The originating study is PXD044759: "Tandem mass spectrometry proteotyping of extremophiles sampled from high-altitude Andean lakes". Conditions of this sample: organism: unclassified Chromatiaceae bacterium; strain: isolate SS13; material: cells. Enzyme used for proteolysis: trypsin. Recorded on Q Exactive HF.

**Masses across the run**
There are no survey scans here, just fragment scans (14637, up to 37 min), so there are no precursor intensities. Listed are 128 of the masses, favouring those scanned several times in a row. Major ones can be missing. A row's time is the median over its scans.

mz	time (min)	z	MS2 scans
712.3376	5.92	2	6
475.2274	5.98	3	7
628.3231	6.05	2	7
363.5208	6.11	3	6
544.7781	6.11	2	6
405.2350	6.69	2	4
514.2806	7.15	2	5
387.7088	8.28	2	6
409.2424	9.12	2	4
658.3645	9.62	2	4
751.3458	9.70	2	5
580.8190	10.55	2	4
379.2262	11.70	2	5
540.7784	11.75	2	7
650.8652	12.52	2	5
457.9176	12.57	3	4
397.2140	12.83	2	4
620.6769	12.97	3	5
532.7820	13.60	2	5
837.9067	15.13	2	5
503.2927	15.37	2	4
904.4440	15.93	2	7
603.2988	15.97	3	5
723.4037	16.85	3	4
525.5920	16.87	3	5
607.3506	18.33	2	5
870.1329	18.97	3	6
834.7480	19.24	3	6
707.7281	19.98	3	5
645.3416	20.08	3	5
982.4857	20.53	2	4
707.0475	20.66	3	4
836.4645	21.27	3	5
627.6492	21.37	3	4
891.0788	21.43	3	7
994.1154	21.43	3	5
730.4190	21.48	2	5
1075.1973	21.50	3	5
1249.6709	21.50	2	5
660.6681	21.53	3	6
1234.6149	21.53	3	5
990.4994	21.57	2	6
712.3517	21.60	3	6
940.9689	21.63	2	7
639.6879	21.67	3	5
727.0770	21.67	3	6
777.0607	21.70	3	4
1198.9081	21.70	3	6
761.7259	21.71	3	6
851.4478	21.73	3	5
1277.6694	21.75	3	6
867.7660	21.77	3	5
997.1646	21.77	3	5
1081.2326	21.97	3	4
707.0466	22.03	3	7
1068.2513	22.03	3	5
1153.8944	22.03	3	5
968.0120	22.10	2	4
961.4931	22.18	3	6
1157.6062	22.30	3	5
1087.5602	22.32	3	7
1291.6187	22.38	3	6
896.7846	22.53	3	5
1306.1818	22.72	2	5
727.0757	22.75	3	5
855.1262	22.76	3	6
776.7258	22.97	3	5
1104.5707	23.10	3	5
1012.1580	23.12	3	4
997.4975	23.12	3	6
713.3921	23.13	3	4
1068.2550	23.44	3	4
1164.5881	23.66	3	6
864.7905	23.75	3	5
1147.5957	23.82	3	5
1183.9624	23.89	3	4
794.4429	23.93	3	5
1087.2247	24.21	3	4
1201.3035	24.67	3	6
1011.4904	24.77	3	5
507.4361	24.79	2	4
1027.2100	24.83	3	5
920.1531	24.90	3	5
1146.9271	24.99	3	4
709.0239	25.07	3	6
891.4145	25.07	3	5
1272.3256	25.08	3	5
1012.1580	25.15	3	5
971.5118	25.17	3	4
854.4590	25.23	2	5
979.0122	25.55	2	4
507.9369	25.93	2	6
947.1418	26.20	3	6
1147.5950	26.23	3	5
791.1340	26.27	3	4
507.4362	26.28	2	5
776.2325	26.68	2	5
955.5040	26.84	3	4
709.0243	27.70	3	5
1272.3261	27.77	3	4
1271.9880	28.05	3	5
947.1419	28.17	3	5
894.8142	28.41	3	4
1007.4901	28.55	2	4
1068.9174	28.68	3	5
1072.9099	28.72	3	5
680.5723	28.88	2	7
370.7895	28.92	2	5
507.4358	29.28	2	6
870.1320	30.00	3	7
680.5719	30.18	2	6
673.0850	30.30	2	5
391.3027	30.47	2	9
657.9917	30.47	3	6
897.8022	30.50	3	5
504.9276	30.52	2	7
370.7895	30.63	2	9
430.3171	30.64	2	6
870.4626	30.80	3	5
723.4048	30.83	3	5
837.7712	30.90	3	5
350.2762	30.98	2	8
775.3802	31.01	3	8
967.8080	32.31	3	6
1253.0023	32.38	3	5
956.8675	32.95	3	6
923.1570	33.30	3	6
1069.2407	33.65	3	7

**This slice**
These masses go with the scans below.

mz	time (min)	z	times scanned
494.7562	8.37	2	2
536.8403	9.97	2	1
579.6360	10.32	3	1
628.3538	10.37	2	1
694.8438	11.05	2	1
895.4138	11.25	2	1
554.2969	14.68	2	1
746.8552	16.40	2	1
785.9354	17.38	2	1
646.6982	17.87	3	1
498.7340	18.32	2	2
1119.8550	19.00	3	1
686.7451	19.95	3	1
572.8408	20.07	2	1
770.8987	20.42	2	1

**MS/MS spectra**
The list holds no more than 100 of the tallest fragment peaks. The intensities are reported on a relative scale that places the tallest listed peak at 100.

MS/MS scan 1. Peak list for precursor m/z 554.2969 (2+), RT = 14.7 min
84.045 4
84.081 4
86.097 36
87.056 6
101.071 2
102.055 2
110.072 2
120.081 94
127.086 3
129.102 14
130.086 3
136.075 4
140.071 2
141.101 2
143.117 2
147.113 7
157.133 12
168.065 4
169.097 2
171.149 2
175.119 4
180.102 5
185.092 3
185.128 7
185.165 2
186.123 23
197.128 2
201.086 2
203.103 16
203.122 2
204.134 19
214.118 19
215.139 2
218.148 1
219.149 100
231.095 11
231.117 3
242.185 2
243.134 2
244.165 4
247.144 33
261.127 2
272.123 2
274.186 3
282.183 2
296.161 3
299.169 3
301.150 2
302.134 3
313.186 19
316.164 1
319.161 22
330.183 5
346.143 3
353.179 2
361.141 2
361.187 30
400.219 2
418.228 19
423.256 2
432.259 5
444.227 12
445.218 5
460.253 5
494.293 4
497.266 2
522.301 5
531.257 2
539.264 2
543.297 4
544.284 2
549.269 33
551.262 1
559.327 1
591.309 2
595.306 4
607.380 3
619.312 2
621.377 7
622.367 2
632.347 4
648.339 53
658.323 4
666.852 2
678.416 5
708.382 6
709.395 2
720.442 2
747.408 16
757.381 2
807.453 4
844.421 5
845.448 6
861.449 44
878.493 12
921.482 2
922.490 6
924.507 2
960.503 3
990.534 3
Putative IDs: {"FVNVVMVDGK": 0.99}
Interpreted peaks:
147.113 y1 +K
204.134 y2 +G
319.161 y3 +D
418.228 y4 +V
549.269 y5 +M
648.339 y6 +V
747.408 y7 +V
861.449 y8 +N
247.144 b2 +FV
361.187 b3 +N
460.253 b4 +V
559.327 b5 +V
129.102 y1-H2O
130.086 y1-NH3
186.123 y2-H2O
301.150 y3-H2O
302.134 y3-NH3
400.219 y4-H2O
531.257 y5-H2O
844.421 y8-NH3
219.149 a2
432.259 a4
203.122 internal VM-CO
214.118 internal VN
231.117 internal VM
272.123 internal VDG
313.186 internal VNV
330.183 internal VVM
346.143 internal MVD
444.227 internal NVVM
84.081 K-NH3 immonium
87.056 N immonium
120.081 F immonium

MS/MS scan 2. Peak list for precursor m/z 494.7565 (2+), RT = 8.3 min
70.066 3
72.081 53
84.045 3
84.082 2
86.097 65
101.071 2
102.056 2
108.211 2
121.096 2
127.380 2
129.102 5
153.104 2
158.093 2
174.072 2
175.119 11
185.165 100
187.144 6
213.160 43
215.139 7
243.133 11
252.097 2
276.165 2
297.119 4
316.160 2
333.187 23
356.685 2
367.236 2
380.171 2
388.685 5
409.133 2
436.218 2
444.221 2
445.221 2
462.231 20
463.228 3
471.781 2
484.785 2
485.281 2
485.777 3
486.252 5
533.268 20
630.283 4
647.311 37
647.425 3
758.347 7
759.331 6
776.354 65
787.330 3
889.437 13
Putative IDs: {"VLENAEGTR": 0.99}
Interpreted peaks:
175.119 y1 +R
276.165 y2 +T
333.187 y3 +G
462.231 y4 +E
533.268 y5 +A
647.311 y6 +N
776.354 y7 +E
388.685 y7(2+)
889.437 y8 +L
445.221 y8(2+)
213.160 b2 +VL
158.093 y1-NH3
316.160 y3-NH3
444.221 y4-H2O
630.283 y6-NH3
758.347 y7-H2O
759.331 y7-NH3
380.171 y7-NH3(2+)
436.218 y8-H2O(2+)
185.165 a2
215.139 internal LE-CO
243.133 internal LE
72.081 V immonium
84.045 E-H2O immonium
86.097 L/I immonium
102.056 E immonium

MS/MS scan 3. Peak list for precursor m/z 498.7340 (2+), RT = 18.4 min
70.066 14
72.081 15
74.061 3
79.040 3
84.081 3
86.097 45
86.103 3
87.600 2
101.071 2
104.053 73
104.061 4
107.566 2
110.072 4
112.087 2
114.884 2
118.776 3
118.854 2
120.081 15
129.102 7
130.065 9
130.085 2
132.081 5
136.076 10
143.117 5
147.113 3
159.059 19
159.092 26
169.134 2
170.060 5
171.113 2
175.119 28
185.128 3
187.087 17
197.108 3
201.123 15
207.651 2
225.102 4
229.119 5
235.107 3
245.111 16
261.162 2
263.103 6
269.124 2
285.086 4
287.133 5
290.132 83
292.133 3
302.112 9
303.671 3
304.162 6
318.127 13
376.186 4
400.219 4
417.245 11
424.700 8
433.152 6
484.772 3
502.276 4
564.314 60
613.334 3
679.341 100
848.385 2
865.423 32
Putative IDs: {"MWDFLER": 0.99}
Interpreted peaks:
175.119 y1 +R
304.162 y2 +E
417.245 y3 +L
564.314 y4 +F
679.341 y5 +D
865.423 y6 +W
318.127 b2 +MW
433.152 b3 +D
287.133 y2-NH3
400.219 y3-NH3
424.700 y6-NH3(2+)
290.132 a2
235.107 internal DF-CO
261.162 internal FL
263.103 internal DF
302.112 internal WD
376.186 internal DFL
86.097 L/I immonium
104.053 M immonium
112.087 R-NH3 immonium
120.081 F immonium
159.092 W immonium

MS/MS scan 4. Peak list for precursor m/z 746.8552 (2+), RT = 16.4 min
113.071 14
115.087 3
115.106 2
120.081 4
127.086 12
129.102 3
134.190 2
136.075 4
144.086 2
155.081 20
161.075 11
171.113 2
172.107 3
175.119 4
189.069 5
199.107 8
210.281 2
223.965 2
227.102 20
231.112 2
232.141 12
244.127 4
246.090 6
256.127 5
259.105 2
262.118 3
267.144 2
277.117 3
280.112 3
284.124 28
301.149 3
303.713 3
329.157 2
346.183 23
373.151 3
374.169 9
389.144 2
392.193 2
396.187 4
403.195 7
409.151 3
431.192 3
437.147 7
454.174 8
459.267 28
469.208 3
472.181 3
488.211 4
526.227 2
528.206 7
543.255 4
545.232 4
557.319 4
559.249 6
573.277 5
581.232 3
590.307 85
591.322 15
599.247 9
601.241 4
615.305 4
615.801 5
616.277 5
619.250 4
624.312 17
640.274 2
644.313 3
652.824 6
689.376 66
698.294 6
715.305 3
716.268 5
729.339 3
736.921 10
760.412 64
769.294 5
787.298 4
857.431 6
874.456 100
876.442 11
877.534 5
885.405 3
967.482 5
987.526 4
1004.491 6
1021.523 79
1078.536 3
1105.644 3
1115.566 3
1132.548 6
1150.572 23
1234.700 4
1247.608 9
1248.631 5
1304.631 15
Putative IDs: not identified

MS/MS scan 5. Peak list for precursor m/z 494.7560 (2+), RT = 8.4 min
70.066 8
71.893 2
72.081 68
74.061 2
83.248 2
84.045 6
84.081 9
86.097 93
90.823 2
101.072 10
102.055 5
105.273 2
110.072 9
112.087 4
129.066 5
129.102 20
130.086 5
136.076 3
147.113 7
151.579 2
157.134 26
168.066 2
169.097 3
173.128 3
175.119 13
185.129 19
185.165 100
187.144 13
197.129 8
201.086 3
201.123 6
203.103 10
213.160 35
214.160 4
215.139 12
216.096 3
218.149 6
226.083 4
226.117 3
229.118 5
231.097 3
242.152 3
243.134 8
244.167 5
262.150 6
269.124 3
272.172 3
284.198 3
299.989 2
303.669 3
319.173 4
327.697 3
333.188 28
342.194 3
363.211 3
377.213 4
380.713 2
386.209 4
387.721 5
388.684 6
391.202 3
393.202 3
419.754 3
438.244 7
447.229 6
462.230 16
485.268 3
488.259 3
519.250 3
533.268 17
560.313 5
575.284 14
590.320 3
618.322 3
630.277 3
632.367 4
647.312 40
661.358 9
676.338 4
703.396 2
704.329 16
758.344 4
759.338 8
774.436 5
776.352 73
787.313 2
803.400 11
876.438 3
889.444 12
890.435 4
Same precursor as scan 2 and at about the same time. Recurring here: scan 2's y1, y3, y4, y5, y6, y7, y7(2+) and y8.
Putative IDs: {"VLENAEGTR": 0.99}
Interpreted peaks:
175.119 y1 +R
333.188 y3 +GT
462.230 y4 +E
533.268 y5 +A
647.312 y6 +N
776.352 y7 +E
388.684 y7(2+)
889.444 y8 +L
213.160 b2 +VL
630.277 y6-NH3
758.344 y7-H2O
185.165 a2
201.086 internal AE
215.139 internal LE-CO
243.134 internal LE
72.081 V immonium
74.061 T immonium
84.045 E-H2O immonium
86.097 L/I immonium
102.055 E immonium
112.087 R-NH3 immonium

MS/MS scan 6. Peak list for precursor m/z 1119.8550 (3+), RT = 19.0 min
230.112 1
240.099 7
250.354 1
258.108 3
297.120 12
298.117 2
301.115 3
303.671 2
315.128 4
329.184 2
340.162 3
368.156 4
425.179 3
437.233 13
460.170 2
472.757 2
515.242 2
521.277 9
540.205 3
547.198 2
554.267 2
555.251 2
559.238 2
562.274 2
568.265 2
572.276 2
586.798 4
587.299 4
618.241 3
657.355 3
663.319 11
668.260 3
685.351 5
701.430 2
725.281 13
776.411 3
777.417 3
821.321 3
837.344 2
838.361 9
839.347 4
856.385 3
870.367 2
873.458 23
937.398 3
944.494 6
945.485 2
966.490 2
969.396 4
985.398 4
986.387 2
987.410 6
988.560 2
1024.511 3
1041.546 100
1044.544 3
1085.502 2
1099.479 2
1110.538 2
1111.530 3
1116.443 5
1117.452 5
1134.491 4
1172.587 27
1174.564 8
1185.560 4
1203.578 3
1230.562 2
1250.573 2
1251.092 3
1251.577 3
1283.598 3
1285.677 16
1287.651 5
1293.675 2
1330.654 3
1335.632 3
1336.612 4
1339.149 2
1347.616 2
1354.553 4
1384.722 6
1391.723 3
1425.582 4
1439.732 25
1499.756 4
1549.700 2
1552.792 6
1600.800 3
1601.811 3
Putative IDs: {"EQGAGDQGLMFGYASNETDVLMPAPITYSHR with an M+2 precursor": 0.98}
Interpreted peaks:
562.274 y4
663.319 y5 +T
776.411 y6 +I
873.458 y7 +P
437.233 y7(2+)
944.494 y8 +A
472.757 y8(2+)
1041.546 y9 +P
521.277 y9(2+)
1172.587 y10 +M
586.798 y10(2+)
1285.677 y11 +L
1384.722 y12 +V
1499.756 y13 +D
1600.800 y14 +T
1111.530 y20(2+)
1250.573 y22(2+) +MF
1335.632 y24(2+) +GL
1549.700 y29(2+)
258.108 b2 +EQ
315.128 b3 +G
856.385 b9
987.410 b10 +M
1134.491 b11 +F
1354.553 b13 +GY
1425.582 b14 +A
1024.511 y9-NH3
240.099 b2-H2O
297.120 b3-H2O
368.156 b4-H2O
425.179 b5-H2O
540.205 b6-H2O
668.260 b7-H2O
725.281 b8-H2O
838.361 b9-H2O
839.347 b9-NH3
969.396 b10-H2O
1117.452 b11-NH3
230.112 a2
301.115 internal GDQ
460.170 internal NETD
587.299 y10(2+)+i
777.417 y6+i
1601.811 y14+i

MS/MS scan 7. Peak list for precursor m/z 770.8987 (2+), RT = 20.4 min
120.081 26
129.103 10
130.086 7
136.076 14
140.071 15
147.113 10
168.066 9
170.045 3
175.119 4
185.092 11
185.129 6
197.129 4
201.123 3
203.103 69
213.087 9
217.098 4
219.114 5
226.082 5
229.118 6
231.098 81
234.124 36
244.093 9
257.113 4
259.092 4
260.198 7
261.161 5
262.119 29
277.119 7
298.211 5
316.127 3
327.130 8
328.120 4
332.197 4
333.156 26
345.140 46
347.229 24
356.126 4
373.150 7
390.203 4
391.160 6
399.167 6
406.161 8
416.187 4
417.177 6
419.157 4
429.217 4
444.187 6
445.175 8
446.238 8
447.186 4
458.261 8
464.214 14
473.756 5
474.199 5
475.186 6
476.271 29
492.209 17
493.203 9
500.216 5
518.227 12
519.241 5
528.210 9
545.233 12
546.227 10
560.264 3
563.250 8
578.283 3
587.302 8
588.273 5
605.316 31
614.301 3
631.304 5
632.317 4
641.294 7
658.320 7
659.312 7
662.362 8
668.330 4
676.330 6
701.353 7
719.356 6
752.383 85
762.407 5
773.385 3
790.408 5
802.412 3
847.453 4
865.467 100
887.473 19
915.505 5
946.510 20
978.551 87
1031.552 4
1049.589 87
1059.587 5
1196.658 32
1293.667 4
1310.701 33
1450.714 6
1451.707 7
Putative IDs: {"TENFALLFEESLK": 0.99}
Interpreted peaks:
147.113 y1 +K
260.198 y2 +L
347.229 y3 +S
476.271 y4 +E
605.316 y5 +E
752.383 y6 +F
865.467 y7 +L
978.551 y8 +L
1049.589 y9 +A
1196.658 y10 +F
1310.701 y11 +N
231.098 b2 +TE
345.140 b3 +N
492.209 b4 +F
563.250 b5 +A
676.330 b6 +L
129.103 y1-H2O
130.086 y1-NH3
458.261 y4-H2O
587.302 y5-H2O
847.453 y7-H2O
1293.667 y11-NH3
213.087 b2-H2O
327.130 b3-H2O
474.199 b4-H2O
475.186 b4-NH3
545.233 b5-H2O
658.320 b6-H2O
203.103 a2
464.214 a4
185.129 internal AL
201.123 internal SL
219.114 internal FA
226.082 internal EN-H2O
234.124 internal NF-CO
244.093 internal EN
259.092 internal EE
261.161 internal LF
262.119 internal NF
277.119 internal FE
298.211 internal ALL
332.197 internal FAL
333.156 internal NFA
373.150 internal ENF-H2O
390.203 internal LFE
391.160 internal ENF
406.161 internal FEE
446.238 internal NFAL
120.081 F immonium

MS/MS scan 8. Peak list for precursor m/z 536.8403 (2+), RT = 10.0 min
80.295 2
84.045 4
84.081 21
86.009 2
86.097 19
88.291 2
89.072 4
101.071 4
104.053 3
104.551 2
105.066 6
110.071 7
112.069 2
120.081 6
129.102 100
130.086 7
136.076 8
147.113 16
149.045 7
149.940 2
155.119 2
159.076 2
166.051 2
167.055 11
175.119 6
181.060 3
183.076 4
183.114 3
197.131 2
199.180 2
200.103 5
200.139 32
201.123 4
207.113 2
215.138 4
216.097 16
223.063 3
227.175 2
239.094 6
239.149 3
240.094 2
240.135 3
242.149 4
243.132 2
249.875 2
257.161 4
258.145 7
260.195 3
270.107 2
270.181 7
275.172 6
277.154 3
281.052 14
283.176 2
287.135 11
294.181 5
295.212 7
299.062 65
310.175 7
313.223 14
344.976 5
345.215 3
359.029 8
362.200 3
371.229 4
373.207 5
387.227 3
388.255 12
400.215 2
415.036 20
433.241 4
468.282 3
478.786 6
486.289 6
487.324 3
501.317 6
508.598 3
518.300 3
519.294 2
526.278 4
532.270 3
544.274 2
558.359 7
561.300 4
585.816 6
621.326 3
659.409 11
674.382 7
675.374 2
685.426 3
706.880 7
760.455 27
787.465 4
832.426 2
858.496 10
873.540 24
Putative IDs: {"AKITTAVLQK": 0.99}
Interpreted peaks:
147.113 y1 +K
275.172 y2 +Q
388.255 y3 +L
487.324 y4 +V
558.359 y5 +A
659.409 y6 +T
760.455 y7 +T
873.540 y8 +I
501.317 y9(2+) +K
200.139 b2 +AK
313.223 b3 +I
685.426 b7
129.102 y1-H2O
130.086 y1-NH3
257.161 y2-H2O
258.145 y2-NH3
371.229 y3-NH3
183.114 b2-NH3
295.212 b3-H2O
373.207 internal TTAV
387.227 internal ITTA
84.045 Q-NH3 immonium
84.081 K-NH3 immonium
86.097 L/I immonium
101.071 Q immonium

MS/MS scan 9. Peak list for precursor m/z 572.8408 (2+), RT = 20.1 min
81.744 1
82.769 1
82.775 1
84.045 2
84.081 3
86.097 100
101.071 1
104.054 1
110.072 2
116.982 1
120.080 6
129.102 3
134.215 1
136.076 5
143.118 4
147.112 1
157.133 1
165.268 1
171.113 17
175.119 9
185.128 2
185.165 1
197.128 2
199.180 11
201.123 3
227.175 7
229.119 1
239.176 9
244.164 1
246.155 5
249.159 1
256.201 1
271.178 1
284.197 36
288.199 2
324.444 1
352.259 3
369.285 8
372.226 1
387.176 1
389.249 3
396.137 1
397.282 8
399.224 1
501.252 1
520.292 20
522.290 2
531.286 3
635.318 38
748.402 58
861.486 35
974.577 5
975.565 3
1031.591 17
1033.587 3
Putative IDs: {"IGLLLDMTLR": 0.99}
Interpreted peaks:
175.119 y1 +R
288.199 y2 +L
389.249 y3 +T
520.292 y4 +M
635.318 y5 +D
748.402 y6 +L
861.486 y7 +L
974.577 y8 +L
1031.591 y9 +G
171.113 b2 +IG
284.197 b3 +L
397.282 b4 +L
271.178 y2-NH3
372.226 y3-NH3
143.118 a2
256.201 a3
369.285 a4
199.180 internal LL-CO
201.123 internal LD-CO
227.175 internal LL
229.119 internal LD
86.097 L/I immonium
104.054 M immonium

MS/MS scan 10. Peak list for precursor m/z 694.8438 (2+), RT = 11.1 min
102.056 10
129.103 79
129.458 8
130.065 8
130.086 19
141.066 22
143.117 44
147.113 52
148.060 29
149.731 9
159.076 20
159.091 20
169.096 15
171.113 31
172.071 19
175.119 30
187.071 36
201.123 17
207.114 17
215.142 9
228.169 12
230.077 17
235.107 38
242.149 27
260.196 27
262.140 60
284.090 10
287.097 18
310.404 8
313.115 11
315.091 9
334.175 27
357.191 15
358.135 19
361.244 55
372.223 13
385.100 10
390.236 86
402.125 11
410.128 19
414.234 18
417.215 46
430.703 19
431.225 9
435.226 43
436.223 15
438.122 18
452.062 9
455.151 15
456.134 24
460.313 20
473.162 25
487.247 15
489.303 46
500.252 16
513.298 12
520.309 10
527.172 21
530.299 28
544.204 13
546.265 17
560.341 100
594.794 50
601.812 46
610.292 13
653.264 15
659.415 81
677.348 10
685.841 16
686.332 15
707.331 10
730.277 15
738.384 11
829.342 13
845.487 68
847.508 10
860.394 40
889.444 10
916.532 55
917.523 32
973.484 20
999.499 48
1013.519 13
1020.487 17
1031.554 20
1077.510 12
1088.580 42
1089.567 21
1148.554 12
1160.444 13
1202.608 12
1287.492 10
Putative IDs: {"ADNGDAWVEVKGK": 0.99}
Interpreted peaks:
147.113 y1 +K
560.341 y5
659.415 y6 +V
845.487 y7 +W
916.532 y8 +A
1031.554 y9 +D
1088.580 y10 +G
1202.608 y11 +N
601.812 y11(2+)
187.071 b2 +AD
358.135 b4 +NG
473.162 b5 +D
544.204 b6 +A
730.277 b7 +W
829.342 b8 +V
129.103 y1-H2O
130.086 y1-NH3
284.090 b3-NH3
455.151 b5-H2O
456.134 b5-NH3
527.172 b6-NH3
159.076 a2
685.841 prec-H2O(2+)
686.332 prec-NH3(2+)
287.097 internal DNG
357.191 internal AWV
402.125 internal DNGD
414.234 internal EVKG
102.056 E immonium
159.091 W immonium

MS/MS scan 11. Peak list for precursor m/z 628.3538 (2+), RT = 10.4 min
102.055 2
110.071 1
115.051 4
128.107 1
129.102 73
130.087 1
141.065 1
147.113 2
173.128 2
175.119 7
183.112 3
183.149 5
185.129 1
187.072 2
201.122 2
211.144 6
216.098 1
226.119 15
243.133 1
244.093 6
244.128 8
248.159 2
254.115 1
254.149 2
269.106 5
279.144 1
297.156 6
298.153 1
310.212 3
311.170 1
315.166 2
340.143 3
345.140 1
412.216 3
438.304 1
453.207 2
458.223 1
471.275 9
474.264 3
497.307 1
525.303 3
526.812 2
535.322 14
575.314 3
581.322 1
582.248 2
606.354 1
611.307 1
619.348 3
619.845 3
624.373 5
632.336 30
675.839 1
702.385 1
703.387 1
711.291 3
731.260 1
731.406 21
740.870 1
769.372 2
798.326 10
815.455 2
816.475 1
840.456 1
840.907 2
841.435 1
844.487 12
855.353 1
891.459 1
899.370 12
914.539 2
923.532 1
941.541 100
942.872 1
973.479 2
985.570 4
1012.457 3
Putative IDs: {"ADKPLVGTGIER": 0.99}
Interpreted peaks:
175.119 y1 +R
474.264 y4 +GIE
575.314 y5 +T
632.336 y6 +G
731.406 y7 +V
844.487 y8 +L
941.541 y9 +P
471.275 y9(2+)
535.322 y10(2+) +K
187.072 b2 +AD
315.166 b3 +K
412.216 b4 +P
525.303 b5 +L
624.373 b6 +V
923.532 y9-H2O
526.812 y10-NH3(2+)
297.156 b3-H2O
606.354 b6-H2O
497.307 a5
619.348 prec-H2O(2+)
619.845 prec-NH3(2+)
183.149 internal PL-CO
211.144 internal PL
216.098 internal GTG
243.133 internal IE
244.128 internal DK
310.212 internal PLV
438.304 internal KPLV
102.055 E immonium

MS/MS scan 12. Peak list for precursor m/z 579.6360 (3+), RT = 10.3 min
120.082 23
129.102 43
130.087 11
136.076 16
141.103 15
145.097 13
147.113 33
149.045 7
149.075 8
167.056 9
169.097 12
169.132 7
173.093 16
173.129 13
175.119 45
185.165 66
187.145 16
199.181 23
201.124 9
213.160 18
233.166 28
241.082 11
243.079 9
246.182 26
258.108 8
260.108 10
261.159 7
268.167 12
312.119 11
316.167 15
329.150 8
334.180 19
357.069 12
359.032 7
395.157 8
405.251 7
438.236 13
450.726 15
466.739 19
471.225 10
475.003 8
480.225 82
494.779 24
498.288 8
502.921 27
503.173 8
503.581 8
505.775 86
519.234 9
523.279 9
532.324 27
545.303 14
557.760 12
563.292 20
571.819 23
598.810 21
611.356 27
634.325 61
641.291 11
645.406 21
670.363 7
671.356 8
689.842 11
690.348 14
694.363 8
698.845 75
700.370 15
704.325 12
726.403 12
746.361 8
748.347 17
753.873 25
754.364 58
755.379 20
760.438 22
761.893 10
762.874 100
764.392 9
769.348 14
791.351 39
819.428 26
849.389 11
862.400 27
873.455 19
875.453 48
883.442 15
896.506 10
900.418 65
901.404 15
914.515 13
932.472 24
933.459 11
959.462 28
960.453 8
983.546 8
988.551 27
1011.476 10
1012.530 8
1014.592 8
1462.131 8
Putative IDs: {"VLQEAADERNPPIER": 0.99}
Interpreted peaks:
175.119 y1 +R
611.356 y5
505.775 y8(2+) +ERN
563.292 y9(2+) +D
598.810 y10(2+) +A
634.325 y11(2+) +A
698.845 y12(2+) +E
762.874 y13(2+) +Q
819.428 y14(2+) +L
213.160 b2 +VL
689.842 y12-H2O(2+)
753.873 y13-H2O(2+)
754.364 y13-NH3(2+)
523.279 b5-H2O
185.165 a2
258.108 internal AAD
329.150 internal QEA
690.348 y12-H2O(2+)+i

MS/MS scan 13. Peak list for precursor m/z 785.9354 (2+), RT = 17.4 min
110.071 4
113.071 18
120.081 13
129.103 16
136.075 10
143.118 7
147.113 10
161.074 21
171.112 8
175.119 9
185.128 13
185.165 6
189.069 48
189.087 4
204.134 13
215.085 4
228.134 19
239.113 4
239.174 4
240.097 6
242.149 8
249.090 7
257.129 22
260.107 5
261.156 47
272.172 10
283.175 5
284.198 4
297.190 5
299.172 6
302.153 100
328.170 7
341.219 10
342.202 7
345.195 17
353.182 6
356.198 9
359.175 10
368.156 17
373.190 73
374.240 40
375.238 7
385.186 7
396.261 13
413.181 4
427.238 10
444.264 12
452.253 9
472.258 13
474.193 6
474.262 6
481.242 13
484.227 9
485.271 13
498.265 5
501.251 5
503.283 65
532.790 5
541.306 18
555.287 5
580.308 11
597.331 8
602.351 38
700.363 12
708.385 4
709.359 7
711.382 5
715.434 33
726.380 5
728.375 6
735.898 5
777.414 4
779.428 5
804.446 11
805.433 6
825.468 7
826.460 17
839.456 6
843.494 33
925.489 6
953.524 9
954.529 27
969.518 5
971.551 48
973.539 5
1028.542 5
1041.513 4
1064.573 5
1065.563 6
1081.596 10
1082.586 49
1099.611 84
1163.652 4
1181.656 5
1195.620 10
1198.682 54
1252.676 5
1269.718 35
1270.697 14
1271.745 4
Putative IDs: {"GMLAVQQQLVELGGK": 0.99}
Interpreted peaks:
147.113 y1 +K
204.134 y2 +G
261.156 y3 +G
374.240 y4 +L
503.283 y5 +E
602.351 y6 +V
715.434 y7 +L
843.494 y8 +Q
971.551 y9 +Q
1099.611 y10 +Q
1198.682 y11 +V
1269.718 y12 +A
189.069 b2 +GM
302.153 b3 +L
373.190 b4 +A
472.258 b5 +V
728.375 b7 +QQ
969.518 b9 +QL
129.103 y1-H2O
485.271 y5-H2O
826.460 y8-NH3
954.529 y9-NH3
1081.596 y10-H2O
1082.586 y10-NH3
541.306 y10-H2O(2+)
1181.656 y11-NH3
161.074 a2
345.195 a4
444.264 a5
777.414 prec-NH3(2+)
143.118 internal AV-CO
171.112 internal AV
185.128 internal LA
228.134 internal VQ
242.149 internal QL
284.198 internal LAV
299.172 internal AVQ
341.219 internal QLV
342.202 internal LVE
498.265 internal QQQL

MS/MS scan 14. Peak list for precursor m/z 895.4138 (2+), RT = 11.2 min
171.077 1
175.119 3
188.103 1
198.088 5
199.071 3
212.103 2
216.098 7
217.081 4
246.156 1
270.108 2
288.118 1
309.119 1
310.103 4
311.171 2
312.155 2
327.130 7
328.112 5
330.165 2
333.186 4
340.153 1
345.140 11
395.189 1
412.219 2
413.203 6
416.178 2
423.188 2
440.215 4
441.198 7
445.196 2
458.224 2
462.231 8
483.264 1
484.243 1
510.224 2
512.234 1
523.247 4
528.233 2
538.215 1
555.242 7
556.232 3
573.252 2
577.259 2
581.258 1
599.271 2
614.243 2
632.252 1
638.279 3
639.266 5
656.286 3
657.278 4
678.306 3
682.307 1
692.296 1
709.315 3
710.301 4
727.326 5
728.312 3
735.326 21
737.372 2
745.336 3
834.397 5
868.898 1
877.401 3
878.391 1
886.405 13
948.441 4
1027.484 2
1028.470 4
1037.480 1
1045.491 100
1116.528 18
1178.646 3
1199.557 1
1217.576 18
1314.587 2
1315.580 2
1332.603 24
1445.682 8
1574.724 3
Putative IDs: {"QSEIDTAPNVGTDESAR": 0.99}
Interpreted peaks:
175.119 y1 +R
246.156 y2 +A
333.186 y3 +S
462.231 y4 +E
577.259 y5 +D
678.306 y6 +T
735.326 y7 +G
834.397 y8 +V
948.441 y9 +N
1045.491 y10 +P
523.247 y10(2+)
1116.528 y11 +A
1217.576 y12 +T
1332.603 y13 +D
1445.682 y14 +I
1574.724 y15 +E
216.098 b2 +QS
345.140 b3 +E
458.224 b4 +I
573.252 b5 +D
745.336 b7 +TA
1027.484 y10-H2O
1028.470 y10-NH3
1199.557 y12-H2O
1314.587 y13-H2O
1315.580 y13-NH3
198.088 b2-H2O
199.071 b2-NH3
327.130 b3-H2O
328.112 b3-NH3
440.215 b4-H2O
441.198 b4-NH3
555.242 b5-H2O
656.286 b6-H2O
657.278 b6-NH3
727.326 b7-H2O
728.312 b7-NH3
1037.480 b10-H2O
188.103 a2
886.405 prec-H2O(2+)
212.103 internal PN
217.081 internal SE
270.108 internal DTA-H2O
288.118 internal DTA
311.171 internal PNV
312.155 internal SEI-H2O
330.165 internal SEI
445.196 internal SEID

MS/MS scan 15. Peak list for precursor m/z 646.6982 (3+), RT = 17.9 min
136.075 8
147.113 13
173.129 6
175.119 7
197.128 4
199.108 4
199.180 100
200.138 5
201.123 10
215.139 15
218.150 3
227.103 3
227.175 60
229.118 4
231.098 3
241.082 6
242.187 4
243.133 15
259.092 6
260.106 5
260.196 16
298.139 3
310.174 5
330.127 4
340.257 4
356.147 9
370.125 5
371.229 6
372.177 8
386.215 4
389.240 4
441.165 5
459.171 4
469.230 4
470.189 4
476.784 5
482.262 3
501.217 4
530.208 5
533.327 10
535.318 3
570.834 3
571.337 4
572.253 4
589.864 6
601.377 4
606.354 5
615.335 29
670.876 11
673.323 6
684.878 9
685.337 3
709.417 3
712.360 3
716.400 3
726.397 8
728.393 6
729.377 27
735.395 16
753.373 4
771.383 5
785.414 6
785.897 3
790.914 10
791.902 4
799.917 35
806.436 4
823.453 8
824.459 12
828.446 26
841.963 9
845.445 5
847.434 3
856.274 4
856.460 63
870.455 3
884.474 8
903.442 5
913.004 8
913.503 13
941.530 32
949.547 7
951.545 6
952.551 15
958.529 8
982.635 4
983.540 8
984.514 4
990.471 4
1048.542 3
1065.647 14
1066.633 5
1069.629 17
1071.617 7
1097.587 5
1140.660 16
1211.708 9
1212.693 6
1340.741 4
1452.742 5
Putative IDs: {"LLIEEEAAKLVNPEELK": 0.99}
Interpreted peaks:
147.113 y1 +K
260.196 y2 +L
389.240 y3 +E
615.335 y5 +PE
729.377 y6 +N
828.446 y7 +V
941.530 y8 +L
1069.629 y9 +K
535.318 y9(2+)
1140.660 y10 +A
570.834 y10(2+)
1211.708 y11 +A
606.354 y11(2+)
1340.741 y12 +E
670.876 y12(2+)
735.395 y13(2+) +E
799.917 y14(2+) +E
856.460 y15(2+) +I
913.004 y16(2+) +L
227.175 b2 +LL
340.257 b3 +I
242.187 y2-H2O
371.229 y3-H2O
726.397 y13-H2O(2+)
790.914 y14-H2O(2+)
199.180 a2
199.108 internal PE-CO
200.138 internal AK
215.139 internal IE-CO
227.103 internal PE
231.098 internal EE-CO
241.082 internal EE-H2O
243.133 internal IE
259.092 internal EE
330.127 internal EEA
356.147 internal PEE
372.177 internal IEE
459.171 internal EEEA
469.230 internal PEEL
470.189 internal NPEE
501.217 internal IEEE
571.337 y10(2+)+i
913.503 y16(2+)+i

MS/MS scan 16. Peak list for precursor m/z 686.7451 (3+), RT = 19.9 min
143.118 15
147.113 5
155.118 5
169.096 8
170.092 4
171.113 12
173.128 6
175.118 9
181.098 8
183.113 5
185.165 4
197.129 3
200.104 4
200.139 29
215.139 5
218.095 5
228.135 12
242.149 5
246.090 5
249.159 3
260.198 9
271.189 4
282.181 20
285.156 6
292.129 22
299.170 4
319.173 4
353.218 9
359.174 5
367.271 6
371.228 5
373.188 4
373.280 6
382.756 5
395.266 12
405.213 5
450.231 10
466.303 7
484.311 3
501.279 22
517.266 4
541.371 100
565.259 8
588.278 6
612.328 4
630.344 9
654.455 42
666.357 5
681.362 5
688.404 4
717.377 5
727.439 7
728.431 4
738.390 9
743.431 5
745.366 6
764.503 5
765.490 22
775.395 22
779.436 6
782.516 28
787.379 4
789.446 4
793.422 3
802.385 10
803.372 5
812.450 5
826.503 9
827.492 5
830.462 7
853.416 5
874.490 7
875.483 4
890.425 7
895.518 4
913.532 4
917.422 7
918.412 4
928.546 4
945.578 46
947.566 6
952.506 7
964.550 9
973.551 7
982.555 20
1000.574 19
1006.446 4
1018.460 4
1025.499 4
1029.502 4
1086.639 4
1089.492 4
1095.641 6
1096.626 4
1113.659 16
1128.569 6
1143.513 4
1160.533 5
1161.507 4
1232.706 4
Putative IDs: {"AVISLKDVSSIYQIPALLK": 0.99}
Interpreted peaks:
147.113 y1 +K
260.198 y2 +L
373.280 y3 +L
541.371 y5 +PA
271.189 y5(2+)
654.455 y6 +I
782.516 y7 +Q
945.578 y8 +Y
1232.706 y11 +SSI
171.113 b2 +AV
371.228 b4 +IS
484.311 b5 +L
727.439 b7 +KD
826.503 b8 +V
913.532 b9 +S
1000.574 b10 +S
1113.659 b11 +I
765.490 y7-NH3
928.546 y8-NH3
779.436 y14-NH3(2+)
353.218 b4-H2O
466.303 b5-H2O
895.518 b9-H2O
982.555 b10-H2O
1095.641 b11-H2O
1096.626 b11-NH3
630.344 b12-NH3(2+)
947.566 b18-H2O(2+)
143.118 a2
169.096 internal PA
242.149 internal QI
282.181 internal IPA
292.129 internal YQ
395.266 internal IPAL
405.213 internal IYQ

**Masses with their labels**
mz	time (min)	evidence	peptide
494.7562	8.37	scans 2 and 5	VLENAEGTR
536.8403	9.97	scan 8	AKITTAVLQK
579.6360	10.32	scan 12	VLQEAADERNPPIER
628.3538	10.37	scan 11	ADKPLVGTGIER
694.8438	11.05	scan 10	ADNGDAWVEVKGK
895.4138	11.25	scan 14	QSEIDTAPNVGTDESAR
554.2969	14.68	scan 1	FVNVVMVDGK
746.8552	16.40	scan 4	no label
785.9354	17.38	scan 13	GMLAVQQQLVELGGK
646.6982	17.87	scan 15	LLIEEEAAKLVNPEELK
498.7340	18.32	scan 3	MWDFLER
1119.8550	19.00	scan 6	EQGAGDQGLMFGYASNETDVLMPAPITYSHR with an M+2 precursor
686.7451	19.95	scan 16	AVISLKDVSSIYQIPALLK
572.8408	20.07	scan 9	IGLLLDMTLR
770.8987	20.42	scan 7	TENFALLFEESLK